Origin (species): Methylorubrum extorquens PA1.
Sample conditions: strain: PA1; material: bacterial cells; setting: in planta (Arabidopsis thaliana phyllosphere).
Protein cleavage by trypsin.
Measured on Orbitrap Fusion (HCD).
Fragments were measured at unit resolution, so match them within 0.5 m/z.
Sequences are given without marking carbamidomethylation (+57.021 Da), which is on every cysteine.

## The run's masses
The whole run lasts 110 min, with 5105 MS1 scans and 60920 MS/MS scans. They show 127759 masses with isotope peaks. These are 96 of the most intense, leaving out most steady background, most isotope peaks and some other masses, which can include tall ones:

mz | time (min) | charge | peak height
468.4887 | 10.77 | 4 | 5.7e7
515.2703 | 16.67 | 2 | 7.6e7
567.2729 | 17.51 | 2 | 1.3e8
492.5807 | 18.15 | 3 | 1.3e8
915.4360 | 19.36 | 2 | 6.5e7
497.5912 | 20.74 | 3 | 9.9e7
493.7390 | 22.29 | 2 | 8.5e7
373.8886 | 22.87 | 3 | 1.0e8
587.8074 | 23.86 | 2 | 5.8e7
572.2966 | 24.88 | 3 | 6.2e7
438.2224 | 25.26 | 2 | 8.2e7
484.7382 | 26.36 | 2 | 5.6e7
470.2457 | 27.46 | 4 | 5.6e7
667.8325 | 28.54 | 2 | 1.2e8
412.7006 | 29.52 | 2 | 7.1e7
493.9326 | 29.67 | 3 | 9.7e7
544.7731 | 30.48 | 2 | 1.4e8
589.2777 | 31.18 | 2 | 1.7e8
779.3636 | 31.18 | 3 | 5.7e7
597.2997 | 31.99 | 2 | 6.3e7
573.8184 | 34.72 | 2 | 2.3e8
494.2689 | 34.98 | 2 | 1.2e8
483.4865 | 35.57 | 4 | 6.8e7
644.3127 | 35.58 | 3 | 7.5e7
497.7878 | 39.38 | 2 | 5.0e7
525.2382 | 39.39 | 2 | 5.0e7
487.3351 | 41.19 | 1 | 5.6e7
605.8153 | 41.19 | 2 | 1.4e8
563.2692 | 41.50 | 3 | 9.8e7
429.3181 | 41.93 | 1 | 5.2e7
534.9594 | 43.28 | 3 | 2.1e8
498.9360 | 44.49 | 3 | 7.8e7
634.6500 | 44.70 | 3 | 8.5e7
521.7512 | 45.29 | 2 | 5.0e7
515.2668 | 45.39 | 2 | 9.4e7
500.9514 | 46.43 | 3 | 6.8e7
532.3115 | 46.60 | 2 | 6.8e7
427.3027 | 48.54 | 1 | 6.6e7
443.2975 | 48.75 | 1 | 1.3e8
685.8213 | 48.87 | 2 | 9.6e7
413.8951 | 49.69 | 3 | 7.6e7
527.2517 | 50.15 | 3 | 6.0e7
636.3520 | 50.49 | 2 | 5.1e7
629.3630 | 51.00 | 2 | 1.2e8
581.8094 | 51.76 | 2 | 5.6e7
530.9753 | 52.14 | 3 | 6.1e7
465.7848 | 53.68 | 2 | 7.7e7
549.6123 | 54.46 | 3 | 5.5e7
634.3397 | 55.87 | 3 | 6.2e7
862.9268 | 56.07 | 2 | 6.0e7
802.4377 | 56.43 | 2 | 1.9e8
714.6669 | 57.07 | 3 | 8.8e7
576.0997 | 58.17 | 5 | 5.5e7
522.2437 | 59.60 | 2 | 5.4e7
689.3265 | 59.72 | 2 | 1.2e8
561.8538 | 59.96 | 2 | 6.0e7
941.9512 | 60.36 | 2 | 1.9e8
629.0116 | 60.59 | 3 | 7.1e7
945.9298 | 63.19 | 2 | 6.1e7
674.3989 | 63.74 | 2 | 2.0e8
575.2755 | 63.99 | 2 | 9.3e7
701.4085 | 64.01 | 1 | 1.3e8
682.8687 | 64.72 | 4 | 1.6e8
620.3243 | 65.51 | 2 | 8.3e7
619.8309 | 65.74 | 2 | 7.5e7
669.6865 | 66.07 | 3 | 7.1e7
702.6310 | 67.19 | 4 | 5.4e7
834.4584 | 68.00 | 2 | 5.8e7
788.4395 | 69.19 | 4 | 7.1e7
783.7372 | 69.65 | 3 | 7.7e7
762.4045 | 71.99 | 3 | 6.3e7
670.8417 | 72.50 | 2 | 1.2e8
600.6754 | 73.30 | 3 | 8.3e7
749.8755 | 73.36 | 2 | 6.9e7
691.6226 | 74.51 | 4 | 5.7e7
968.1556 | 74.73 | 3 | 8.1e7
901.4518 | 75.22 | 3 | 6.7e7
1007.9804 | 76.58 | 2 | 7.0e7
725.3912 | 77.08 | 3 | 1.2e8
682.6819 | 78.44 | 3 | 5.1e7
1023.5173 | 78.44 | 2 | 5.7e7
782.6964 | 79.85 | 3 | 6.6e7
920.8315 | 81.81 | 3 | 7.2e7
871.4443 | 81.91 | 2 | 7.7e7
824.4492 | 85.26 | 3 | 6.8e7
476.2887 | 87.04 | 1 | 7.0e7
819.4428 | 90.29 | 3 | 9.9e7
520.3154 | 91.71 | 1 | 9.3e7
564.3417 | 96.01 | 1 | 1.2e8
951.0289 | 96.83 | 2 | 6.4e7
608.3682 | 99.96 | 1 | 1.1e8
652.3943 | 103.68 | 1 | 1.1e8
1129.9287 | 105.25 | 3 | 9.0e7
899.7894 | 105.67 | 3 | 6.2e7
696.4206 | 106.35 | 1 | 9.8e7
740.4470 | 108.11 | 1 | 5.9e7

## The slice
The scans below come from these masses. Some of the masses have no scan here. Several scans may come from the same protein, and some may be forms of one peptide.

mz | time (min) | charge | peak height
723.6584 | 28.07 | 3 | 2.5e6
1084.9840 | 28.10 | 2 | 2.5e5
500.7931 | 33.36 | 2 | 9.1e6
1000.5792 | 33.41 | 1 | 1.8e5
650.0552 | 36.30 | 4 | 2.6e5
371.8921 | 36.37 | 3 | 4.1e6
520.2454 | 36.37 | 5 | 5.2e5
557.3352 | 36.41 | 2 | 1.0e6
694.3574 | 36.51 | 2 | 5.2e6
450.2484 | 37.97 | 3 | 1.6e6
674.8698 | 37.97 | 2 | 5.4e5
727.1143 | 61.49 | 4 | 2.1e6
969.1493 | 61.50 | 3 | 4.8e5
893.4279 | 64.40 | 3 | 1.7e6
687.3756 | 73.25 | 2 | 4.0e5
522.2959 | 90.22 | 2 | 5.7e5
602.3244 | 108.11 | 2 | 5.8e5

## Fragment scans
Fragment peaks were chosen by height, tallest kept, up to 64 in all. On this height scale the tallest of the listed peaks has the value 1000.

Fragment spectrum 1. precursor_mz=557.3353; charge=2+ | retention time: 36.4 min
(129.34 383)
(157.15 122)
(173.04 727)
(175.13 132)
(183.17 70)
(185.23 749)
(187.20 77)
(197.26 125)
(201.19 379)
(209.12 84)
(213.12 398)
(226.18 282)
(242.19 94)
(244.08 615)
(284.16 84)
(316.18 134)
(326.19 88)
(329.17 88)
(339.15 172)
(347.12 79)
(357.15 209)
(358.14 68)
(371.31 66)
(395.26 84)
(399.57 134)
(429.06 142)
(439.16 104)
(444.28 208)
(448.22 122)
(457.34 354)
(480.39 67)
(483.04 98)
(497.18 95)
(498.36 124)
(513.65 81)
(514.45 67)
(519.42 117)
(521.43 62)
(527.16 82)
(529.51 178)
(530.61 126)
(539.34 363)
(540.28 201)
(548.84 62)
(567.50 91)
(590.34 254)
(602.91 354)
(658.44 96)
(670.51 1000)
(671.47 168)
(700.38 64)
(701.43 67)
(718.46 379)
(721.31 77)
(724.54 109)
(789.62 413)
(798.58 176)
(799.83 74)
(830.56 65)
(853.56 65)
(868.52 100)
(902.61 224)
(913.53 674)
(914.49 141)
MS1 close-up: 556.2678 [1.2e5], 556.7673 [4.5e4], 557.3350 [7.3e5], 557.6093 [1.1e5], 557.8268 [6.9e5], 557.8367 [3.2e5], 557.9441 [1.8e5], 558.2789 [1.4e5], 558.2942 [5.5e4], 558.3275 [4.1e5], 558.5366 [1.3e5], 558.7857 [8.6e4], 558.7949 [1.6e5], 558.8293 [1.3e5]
Ranking: {"SIDKLPITAR": "99%"}
From: Transcription elongation factor GreA (greA, A0A1S1P4F8, Methylorubrum extorquens)
Fragment matches: {"175.13": "y1+", "347.12": "y3+", "670.51": "y6+", "798.58": "y7+", "913.53": "y8+", "457.34": "y8++", "201.19": "b2+", "316.18": "b3+", "444.28": "b4+", "868.52": "b8+", "157.15": "y1-H2O+", "183.17": "b2-H2O+", "539.34": "b5-H2O+", "173.04": "a2+", "671.47": "y6+ isotope", "914.49": "y8+ isotope"}

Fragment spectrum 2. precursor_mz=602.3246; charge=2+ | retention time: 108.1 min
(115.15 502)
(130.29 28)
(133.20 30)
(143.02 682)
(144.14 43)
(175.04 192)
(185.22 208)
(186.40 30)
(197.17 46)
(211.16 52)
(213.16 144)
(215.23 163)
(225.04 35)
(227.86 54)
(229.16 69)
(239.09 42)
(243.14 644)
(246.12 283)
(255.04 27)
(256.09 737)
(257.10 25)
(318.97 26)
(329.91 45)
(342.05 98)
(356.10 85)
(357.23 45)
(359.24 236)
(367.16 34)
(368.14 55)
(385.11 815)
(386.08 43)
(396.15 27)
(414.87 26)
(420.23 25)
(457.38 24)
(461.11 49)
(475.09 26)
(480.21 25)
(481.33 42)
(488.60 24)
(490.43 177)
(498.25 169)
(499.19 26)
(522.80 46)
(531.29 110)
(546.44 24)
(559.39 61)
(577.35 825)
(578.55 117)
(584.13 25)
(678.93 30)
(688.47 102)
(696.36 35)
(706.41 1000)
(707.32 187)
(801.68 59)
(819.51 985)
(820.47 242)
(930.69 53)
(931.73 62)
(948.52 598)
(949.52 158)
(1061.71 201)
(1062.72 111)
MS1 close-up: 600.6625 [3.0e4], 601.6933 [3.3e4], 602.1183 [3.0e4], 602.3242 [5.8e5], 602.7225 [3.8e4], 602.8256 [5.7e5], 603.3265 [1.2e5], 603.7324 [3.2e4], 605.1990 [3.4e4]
Ranking: {"[+43.0058]-VLELESMIAR": "85%"}
From: Transcription elongation factor GreA (greA, A0A1S1P4F8, Methylorubrum extorquens)
Fragment matches: {"175.04": "y1+", "246.12": "y2+", "359.24": "y3+", "490.43": "y4+", "577.35": "y5+", "706.41": "y6+", "819.51": "y7+", "948.52": "y8+", "1061.71": "y9+", "531.29": "y9++", "143.02": "b1+", "256.09": "b2+", "385.11": "b3+", "498.25": "b4+", "229.16": "y2-NH3+", "559.39": "y5-H2O+", "688.47": "y6-H2O+", "367.16": "b3-H2O+", "480.21": "b4-H2O+", "696.36": "b6-H2O+", "115.15": "a1+", "386.08": "b3+ isotope", "499.19": "b4+ isotope", "707.32": "y6+ isotope", "820.47": "y7+ isotope", "949.52": "y8+ isotope", "1062.72": "y9+ isotope"}

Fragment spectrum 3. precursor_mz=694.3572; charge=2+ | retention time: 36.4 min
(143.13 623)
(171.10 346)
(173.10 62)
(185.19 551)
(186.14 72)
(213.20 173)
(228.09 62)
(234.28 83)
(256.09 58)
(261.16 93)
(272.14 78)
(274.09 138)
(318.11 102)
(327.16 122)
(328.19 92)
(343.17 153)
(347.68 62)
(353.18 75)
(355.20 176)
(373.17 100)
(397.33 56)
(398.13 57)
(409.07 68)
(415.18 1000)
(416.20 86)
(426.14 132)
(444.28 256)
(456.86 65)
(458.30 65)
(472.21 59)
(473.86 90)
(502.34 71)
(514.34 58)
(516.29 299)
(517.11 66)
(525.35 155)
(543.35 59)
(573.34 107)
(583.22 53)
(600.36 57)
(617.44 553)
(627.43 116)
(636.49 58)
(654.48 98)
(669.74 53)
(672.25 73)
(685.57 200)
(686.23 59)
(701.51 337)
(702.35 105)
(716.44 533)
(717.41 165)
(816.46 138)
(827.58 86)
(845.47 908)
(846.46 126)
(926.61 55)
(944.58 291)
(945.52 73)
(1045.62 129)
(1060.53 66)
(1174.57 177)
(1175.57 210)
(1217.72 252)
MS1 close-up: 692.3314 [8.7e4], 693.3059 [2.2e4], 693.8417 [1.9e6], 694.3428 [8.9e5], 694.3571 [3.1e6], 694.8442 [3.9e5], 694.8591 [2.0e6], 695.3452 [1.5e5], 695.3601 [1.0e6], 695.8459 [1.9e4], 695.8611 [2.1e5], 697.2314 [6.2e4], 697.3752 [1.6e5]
Ranking: {"AVGDTVEVTTPGGGK": "99%"}
From: Transcription elongation factor GreA (greA, A0A1S1P4F8, Methylorubrum extorquens)
Fragment matches: {"261.16": "y3+", "318.11": "y4+", "415.18": "y5+", "516.29": "y6+", "617.44": "y7+", "716.44": "y8+", "845.47": "y9+", "944.58": "y10+", "1045.62": "y11+", "1217.72": "y13+", "171.10": "b2+", "228.09": "b3+", "343.17": "b4+", "444.28": "b5+", "543.35": "b6+", "672.25": "b7+", "397.33": "y5-H2O+", "926.61": "y10-H2O+", "514.34": "y11-H2O++", "426.14": "b5-H2O+", "525.35": "b6-H2O+", "143.13": "a2+", "685.57": "precursor-H2O++", "416.20": "y5+ isotope", "517.11": "y6+ isotope", "717.41": "y8+ isotope", "846.46": "y9+ isotope"}

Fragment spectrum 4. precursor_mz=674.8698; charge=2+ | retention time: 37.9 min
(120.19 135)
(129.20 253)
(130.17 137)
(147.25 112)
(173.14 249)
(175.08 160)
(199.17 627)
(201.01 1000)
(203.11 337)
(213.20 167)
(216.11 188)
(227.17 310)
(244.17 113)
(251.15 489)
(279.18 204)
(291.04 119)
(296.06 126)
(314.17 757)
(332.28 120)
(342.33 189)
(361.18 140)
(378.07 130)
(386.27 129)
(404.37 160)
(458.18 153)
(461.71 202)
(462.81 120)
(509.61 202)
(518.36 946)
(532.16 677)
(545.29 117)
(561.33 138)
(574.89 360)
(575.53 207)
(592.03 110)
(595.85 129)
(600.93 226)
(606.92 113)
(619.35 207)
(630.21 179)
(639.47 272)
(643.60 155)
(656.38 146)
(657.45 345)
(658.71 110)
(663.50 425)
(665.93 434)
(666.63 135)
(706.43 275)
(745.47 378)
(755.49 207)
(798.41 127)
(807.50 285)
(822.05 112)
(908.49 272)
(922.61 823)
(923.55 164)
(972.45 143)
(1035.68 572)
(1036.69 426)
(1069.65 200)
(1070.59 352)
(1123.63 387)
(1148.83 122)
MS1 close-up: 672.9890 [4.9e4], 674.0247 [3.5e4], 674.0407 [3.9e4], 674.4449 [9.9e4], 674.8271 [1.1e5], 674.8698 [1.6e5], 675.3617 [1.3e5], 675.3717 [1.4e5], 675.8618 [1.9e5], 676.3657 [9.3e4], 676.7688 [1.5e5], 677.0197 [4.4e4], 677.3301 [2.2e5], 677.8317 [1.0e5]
Ranking: {"AEIIDTSKLSGSK": "99%"}
From: Transcription elongation factor GreA (greA, A0A1S1P4F8, Methylorubrum extorquens)
Fragment matches: {"147.25": "y1+", "291.04": "y3+", "378.07": "y4+", "619.35": "y6+", "706.43": "y7+", "807.50": "y8+", "404.37": "y8++", "922.61": "y9+", "461.71": "y9++", "1035.68": "y10+", "518.36": "y10++", "1148.83": "y11+", "574.89": "y11++", "639.47": "y12++", "201.01": "b2+", "314.17": "b3+", "129.20": "y1-H2O+", "216.11": "y2-H2O+", "361.18": "y4-NH3+", "296.06": "b3-H2O+", "173.14": "a2+", "665.93": "precursor-H2O++", "923.55": "y9+ isotope", "1036.69": "y10+ isotope"}

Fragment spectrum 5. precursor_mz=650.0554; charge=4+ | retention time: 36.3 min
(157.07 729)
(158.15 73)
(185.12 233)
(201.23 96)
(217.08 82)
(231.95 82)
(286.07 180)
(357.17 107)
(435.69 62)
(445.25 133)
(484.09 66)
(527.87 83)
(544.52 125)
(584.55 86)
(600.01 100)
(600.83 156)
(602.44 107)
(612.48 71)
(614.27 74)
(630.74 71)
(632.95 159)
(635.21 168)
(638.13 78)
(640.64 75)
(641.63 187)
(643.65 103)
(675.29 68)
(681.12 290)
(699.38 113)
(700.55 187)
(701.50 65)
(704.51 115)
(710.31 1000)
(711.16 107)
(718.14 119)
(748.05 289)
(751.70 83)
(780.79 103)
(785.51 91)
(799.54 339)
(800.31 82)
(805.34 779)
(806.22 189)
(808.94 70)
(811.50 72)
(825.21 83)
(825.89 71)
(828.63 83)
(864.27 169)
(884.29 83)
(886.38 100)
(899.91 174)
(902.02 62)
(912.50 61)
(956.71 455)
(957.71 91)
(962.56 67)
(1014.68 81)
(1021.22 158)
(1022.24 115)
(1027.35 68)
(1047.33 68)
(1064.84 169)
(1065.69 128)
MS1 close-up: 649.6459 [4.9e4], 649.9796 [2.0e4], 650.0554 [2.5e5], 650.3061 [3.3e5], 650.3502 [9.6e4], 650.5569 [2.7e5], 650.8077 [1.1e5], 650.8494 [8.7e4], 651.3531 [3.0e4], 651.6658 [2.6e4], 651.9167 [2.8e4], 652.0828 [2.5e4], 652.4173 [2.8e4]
Ranking: {"ALGDLSENAEYHAAKEAQSHNEGR": "99%"}
From: Transcription elongation factor GreA (greA, A0A1S1P4F8, Methylorubrum extorquens)
Fragment matches: {"231.95": "y2+", "612.48": "y5+", "699.38": "y6+", "1027.35": "y9+", "718.14": "y13++", "799.54": "y14++", "864.27": "y15++", "899.91": "y16++", "956.71": "y17++", "638.13": "y17+++", "1021.22": "y18++", "1064.84": "y19++", "710.31": "y19+++", "805.34": "y22+++", "185.12": "b2+", "357.17": "b4+", "886.38": "b17++", "157.07": "a2+ or y1-H2O+", "681.12": "y18+++ or y6-H2O+"}

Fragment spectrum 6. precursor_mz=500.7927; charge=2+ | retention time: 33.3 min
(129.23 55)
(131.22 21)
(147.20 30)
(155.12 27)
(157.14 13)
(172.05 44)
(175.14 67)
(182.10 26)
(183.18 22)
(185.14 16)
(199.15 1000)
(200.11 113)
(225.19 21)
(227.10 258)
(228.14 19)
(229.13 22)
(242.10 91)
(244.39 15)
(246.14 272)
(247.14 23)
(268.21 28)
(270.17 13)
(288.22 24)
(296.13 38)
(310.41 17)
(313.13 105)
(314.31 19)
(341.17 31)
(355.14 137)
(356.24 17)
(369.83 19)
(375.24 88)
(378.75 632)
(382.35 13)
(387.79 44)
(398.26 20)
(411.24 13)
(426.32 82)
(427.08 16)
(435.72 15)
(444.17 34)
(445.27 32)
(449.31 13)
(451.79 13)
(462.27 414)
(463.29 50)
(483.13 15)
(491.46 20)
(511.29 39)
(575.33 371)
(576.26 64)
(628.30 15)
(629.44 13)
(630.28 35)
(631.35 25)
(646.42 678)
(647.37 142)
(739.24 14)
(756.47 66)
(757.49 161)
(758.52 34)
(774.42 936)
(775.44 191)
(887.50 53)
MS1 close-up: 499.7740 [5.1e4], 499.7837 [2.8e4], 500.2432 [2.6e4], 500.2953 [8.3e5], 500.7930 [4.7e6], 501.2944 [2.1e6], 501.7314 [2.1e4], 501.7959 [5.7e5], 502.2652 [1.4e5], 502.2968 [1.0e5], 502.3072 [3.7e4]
Ranking: {"IIQAISEAR": "99%"}
From: Transcription elongation factor GreA (greA, A0A1S1P4F8, Methylorubrum extorquens)
Fragment matches: {"175.14": "y1+", "246.14": "y2+", "375.24": "y3+", "462.27": "y4+", "575.33": "y5+", "288.22": "y5++", "646.42": "y6+", "774.42": "y7+", "387.79": "y7++", "887.50": "y8+", "227.10": "b2+", "355.14": "b3+", "426.32": "b4+", "229.13": "y2-NH3+", "756.47": "y7-H2O+", "757.49": "y7-NH3+", "378.75": "y7-H2O++", "199.15": "a2+", "398.26": "a4+", "356.24": "b3+ isotope", "463.29": "y4+ isotope", "576.26": "y5+ isotope", "647.37": "y6+ isotope", "758.52": "y7-NH3+ isotope", "775.44": "y7+ isotope"}

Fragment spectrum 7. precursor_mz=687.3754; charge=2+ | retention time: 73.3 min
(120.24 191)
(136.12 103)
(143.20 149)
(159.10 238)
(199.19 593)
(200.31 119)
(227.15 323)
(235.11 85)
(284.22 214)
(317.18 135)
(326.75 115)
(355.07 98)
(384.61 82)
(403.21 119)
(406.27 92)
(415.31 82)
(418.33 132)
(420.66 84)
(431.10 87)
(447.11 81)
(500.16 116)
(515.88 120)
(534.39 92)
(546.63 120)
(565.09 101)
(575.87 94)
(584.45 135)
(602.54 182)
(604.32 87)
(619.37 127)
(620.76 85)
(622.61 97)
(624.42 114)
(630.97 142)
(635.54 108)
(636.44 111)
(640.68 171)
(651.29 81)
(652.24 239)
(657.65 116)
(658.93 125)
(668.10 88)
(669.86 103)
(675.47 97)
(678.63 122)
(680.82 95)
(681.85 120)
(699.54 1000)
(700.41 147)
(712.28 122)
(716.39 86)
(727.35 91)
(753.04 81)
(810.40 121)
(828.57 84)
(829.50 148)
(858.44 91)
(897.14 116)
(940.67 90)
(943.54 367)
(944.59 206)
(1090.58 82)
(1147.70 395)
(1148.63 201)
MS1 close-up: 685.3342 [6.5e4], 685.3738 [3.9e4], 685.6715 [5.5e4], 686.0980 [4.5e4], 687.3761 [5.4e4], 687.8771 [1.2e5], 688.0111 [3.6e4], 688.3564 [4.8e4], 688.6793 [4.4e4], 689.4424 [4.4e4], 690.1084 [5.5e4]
Ranking: {"LLGFDEPAITAAR": "99%"}
From: Co-chaperone DjlA N-terminal domain-containing protein (TK0001_1906, A0A2N9AMD9, Methylorubrum extorquens)
Fragment matches: {"317.18": "y3+", "418.33": "y4+", "602.54": "y6+", "699.54": "y7+", "828.57": "y8+", "943.54": "y9+", "1090.58": "y10+", "1147.70": "y11+", "630.97": "y12++", "227.15": "b2+", "284.22": "b3+", "675.47": "b6+", "584.45": "y6-H2O+", "199.19": "a2+", "678.63": "precursor-H2O++", "120.24": "imm(F)", "700.41": "y7+ isotope", "944.59": "y9+ isotope", "1148.63": "y11+ isotope"}

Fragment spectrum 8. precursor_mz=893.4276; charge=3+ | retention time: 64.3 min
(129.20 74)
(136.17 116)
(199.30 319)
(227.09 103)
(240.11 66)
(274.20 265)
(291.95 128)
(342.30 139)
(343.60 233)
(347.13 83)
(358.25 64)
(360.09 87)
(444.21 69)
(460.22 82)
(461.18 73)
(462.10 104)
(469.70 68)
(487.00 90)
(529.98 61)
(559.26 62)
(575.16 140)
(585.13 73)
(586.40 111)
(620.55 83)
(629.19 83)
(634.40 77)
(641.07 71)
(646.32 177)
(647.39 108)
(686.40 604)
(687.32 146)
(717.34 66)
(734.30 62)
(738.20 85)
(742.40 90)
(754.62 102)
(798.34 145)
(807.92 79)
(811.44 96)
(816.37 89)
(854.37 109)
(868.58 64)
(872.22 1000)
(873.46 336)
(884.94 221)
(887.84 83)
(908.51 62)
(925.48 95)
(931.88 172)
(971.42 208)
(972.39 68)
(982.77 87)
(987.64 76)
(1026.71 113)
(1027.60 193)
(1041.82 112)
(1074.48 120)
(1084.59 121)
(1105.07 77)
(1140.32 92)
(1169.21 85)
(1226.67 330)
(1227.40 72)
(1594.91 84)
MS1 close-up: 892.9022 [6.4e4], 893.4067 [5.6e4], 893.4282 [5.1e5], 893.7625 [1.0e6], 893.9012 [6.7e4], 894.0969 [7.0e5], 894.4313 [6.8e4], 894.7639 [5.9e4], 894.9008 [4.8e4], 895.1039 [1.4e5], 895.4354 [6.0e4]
Ranking: {"LLDEDTEEEKTYQLVGEPEADVR": "99%"}
From: Transcription elongation factor GreA (greA, A0A1S1P4F8, Methylorubrum extorquens)
Fragment matches: {"274.20": "y2+", "460.22": "y4+", "686.40": "y6+", "872.22": "y8+", "971.42": "y9+", "1084.59": "y10+", "931.88": "y16++", "1169.21": "y20++", "1226.67": "y21++", "227.09": "b2+", "342.30": "b3+", "586.40": "b5+", "816.37": "b7+", "1074.48": "b9+", "734.30": "b12++", "987.64": "y17-H2O++", "199.30": "a2+", "854.37": "b14++ or y8-H2O+", "887.84": "precursor-H2O+++", "136.17": "imm(Y)", "972.39": "y9+ isotope"}

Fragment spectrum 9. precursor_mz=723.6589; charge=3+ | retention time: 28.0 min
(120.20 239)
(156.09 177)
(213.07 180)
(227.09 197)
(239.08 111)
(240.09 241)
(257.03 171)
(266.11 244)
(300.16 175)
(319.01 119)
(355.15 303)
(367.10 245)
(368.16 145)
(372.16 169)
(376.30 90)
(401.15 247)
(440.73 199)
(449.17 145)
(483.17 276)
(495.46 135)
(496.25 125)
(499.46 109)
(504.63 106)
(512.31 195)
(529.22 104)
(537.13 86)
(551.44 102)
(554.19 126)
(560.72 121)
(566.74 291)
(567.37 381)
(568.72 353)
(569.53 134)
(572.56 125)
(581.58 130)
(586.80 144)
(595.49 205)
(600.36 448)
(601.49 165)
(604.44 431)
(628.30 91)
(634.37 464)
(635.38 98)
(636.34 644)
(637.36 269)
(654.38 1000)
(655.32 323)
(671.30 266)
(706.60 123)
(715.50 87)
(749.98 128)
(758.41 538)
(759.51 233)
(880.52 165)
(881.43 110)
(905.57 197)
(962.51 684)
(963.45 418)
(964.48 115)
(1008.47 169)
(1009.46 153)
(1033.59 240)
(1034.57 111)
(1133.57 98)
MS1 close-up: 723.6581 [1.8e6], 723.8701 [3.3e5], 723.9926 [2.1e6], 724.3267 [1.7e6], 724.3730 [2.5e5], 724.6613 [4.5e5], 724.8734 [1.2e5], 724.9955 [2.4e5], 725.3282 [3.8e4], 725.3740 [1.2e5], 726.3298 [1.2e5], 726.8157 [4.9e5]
Ranking: {"HQTEASPEQQAGFSAAQTSGH": "99%"}
From: DUF1244 domain-containing protein (KEC54_15450, A0AAX3W9R0, Methylorubrum extorquens)
Fragment matches: {"156.09": "y1+", "213.07": "y2+", "300.16": "y3+", "401.15": "y4+", "529.22": "y5+", "600.36": "y6+", "671.30": "y7+", "758.41": "y8+", "905.57": "y9+", "962.51": "y10+", "1033.59": "y11+", "581.58": "y12++", "266.11": "b2+", "367.10": "b3+", "567.37": "b5+", "654.38": "b6+", "376.30": "b7++", "880.52": "b8+", "440.73": "b8++", "1008.47": "b9+", "568.72": "b10++", "604.44": "b11++", "706.60": "b13++", "512.31": "y5-NH3+", "595.49": "b11-H2O++", "636.34": "b6-H2O+ or y13-H2O++", "120.20": "imm(F)", "601.49": "y6+ isotope", "655.32": "b6+ isotope", "759.51": "y8+ isotope", "881.43": "b8+ isotope", "963.45": "y10+ isotope", "1034.57": "y11+ isotope"}

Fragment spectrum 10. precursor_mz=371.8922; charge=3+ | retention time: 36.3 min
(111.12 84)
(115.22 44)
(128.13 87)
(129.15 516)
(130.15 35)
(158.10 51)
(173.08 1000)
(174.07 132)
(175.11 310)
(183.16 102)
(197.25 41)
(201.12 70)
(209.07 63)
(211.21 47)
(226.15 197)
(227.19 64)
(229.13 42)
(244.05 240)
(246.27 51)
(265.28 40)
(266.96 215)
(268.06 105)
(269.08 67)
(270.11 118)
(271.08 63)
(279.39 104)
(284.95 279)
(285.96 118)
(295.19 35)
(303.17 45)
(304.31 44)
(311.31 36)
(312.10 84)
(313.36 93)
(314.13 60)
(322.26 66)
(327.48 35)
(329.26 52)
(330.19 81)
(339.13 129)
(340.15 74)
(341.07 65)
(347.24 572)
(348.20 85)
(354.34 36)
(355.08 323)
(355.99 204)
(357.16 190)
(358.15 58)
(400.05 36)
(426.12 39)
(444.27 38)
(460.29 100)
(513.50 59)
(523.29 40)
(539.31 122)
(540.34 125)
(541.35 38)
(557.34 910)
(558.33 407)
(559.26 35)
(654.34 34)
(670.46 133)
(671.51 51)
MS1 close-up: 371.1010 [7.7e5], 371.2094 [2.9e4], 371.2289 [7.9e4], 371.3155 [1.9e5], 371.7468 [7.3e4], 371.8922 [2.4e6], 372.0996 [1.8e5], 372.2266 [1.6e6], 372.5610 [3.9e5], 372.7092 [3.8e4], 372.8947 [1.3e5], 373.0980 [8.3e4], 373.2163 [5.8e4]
The same neutral mass as scan 1, in a different charge state and at about the same time. Recurring here: scan 1's b2+, b4+, y1+, y3+ and y6+.
Ranking: {"SIDKLPITAR": "99%"}
From: Transcription elongation factor GreA (greA, A0A1S1P4F8, Methylorubrum extorquens)
Fragment matches: {"175.11": "y1+", "246.27": "y2+", "347.24": "y3+", "460.29": "y4+", "670.46": "y6+", "266.96": "y7+++", "201.12": "b2+", "444.27": "b4+", "654.34": "b6+", "158.10": "y1-NH3+", "229.13": "y2-NH3+", "330.19": "y3-NH3+", "183.16": "b2-H2O+", "173.08": "a2+", "279.39": "y5++ or b5++", "539.31": "b5-H2O+ or y5-H2O+", "540.34": "y5-NH3+ or b5-NH3+", "557.34": "y5+ or b5+", "671.51": "y6+ isotope"}

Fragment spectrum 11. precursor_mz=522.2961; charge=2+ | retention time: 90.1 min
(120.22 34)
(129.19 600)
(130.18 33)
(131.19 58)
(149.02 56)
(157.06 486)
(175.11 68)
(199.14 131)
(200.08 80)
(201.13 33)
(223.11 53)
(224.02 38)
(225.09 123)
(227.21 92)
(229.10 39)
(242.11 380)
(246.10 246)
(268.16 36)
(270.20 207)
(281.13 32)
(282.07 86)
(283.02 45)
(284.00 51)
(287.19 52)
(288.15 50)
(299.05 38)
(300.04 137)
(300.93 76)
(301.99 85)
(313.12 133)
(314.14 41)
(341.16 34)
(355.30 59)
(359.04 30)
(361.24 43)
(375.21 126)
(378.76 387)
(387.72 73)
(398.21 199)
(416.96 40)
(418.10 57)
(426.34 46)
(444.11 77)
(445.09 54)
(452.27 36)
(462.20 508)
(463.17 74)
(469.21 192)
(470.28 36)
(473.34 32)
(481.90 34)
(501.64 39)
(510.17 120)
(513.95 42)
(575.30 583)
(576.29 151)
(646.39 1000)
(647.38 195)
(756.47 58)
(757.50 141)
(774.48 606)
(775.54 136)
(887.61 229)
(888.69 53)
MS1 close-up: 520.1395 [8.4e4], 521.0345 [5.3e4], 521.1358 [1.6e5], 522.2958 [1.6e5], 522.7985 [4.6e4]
Against scan 6, the neutral mass is about 43.01 Da heavier. The peaks in common include that scan's y2+, y3+, y4+, y5+, y6+, y7+, y7++ and y8+. Moved by the same mass: that scan's b2+ to 270.20, b3+ to 398.21, b4+ to 469.21.
Ranking: {"[+43.0058]-IIQAISEAR": "85%"}
From: Transcription elongation factor GreA (greA, A0A1S1P4F8, Methylorubrum extorquens)
Fragment matches: {"175.11": "y1+", "246.10": "y2+", "375.21": "y3+", "462.20": "y4+", "575.30": "y5+", "646.39": "y6+", "774.48": "y7+", "387.72": "y7++", "887.61": "y8+", "157.06": "b1+", "270.20": "b2+", "398.21": "b3+", "469.21": "b4+", "229.10": "y2-NH3+", "756.47": "y7-H2O+", "378.76": "y7-H2O++", "452.27": "b4-NH3+", "129.19": "a1+", "242.11": "a2+", "463.17": "y4+ isotope", "470.28": "b4+ isotope", "576.29": "y5+ isotope", "647.38": "y6+ isotope", "775.54": "y7+ isotope", "888.69": "y8+ isotope"}

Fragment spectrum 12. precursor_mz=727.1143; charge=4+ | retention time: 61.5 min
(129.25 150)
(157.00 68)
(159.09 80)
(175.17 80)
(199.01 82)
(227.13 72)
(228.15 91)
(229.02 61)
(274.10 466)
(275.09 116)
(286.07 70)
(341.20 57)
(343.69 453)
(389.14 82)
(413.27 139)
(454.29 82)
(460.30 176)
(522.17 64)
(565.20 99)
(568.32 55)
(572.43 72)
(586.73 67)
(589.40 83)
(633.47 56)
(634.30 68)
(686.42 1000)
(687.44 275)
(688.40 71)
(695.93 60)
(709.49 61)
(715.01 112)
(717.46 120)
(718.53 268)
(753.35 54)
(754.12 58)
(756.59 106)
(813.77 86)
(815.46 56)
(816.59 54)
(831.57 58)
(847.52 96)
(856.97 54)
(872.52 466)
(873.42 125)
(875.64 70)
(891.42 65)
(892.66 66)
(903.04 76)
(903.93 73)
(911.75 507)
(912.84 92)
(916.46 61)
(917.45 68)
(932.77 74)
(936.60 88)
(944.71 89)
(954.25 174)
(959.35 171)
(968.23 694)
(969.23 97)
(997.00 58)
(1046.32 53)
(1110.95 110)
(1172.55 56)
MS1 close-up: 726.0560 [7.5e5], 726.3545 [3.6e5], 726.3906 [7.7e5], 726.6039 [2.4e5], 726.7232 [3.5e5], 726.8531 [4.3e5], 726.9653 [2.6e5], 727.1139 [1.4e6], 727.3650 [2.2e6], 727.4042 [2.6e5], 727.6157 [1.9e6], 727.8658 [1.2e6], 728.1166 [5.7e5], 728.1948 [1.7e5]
Relative to scan 8, this peptide measures about 227.17 Da heavier. Recurring here: scan 8's y2+, y4+, y6+ and y8+. Moved by the same mass, divided by the ion's charge: that scan's b2+ to 454.29 (b4+ here), b12++ to 847.52 (b14++ here).
Ranking: {"VKLLDEDTEEEKTYQLVGEPEADVR": "99%"}
From: Transcription elongation factor GreA (greA, A0A1S1P4F8, Methylorubrum extorquens)
Fragment matches: {"175.17": "y1+", "274.10": "y2+", "389.14": "y3+", "460.30": "y4+", "589.40": "y5+", "686.42": "y6+", "343.69": "y6++", "815.46": "y7+", "872.52": "y8+", "936.60": "y24+++", "228.15": "b2+", "341.20": "b3+", "454.29": "b4+", "1172.55": "b10+", "847.52": "b14++", "911.75": "b15++", "968.23": "b16++", "1046.32": "b18++", "1110.95": "b19++", "687.44": "y6+ isotope", "873.42": "y8+ isotope"}

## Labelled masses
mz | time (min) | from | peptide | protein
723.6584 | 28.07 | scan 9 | HQTEASPEQQAGFSAAQTSGH | DUF1244 domain-containing protein (A0AAX3W9R0)
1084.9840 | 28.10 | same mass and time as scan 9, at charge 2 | HQTEASPEQQAGFSAAQTSGH | DUF1244 domain-containing protein (A0AAX3W9R0)
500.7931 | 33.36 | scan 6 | IIQAISEAR | greA
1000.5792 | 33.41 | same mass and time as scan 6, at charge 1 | IIQAISEAR | greA
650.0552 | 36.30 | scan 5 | ALGDLSENAEYHAAKEAQSHNEGR | greA
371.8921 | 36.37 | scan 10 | SIDKLPITAR | greA
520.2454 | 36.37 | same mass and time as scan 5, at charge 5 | ALGDLSENAEYHAAKEAQSHNEGR | greA
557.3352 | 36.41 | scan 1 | SIDKLPITAR | greA
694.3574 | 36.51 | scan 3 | AVGDTVEVTTPGGGK | greA
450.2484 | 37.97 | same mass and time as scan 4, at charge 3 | AEIIDTSKLSGSK | greA
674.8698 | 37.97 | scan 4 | AEIIDTSKLSGSK | greA
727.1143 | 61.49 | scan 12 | VKLLDEDTEEEKTYQLVGEPEADVR | greA
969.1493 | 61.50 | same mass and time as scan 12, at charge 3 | VKLLDEDTEEEKTYQLVGEPEADVR | greA
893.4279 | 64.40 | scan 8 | LLDEDTEEEKTYQLVGEPEADVR | greA
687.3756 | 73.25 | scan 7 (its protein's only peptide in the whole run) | LLGFDEPAITAAR | Co-chaperone DjlA N-terminal domain-containing protein (A0A2N9AMD9) (rests on one peptide)
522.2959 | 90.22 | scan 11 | [+43.0058]-IIQAISEAR | greA
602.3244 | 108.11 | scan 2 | [+43.0058]-VLELESMIAR | greA

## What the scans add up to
- Scans 1, 2, 3, 4, 5, 6, 8, 10, 11 and 12: 8 peptides of Transcription elongation factor GreA (greA, A0A1S1P4F8, Methylorubrum extorquens). These scans cover residues 2-11, 31-86, 93-117 and 135-149 of its 160 residues.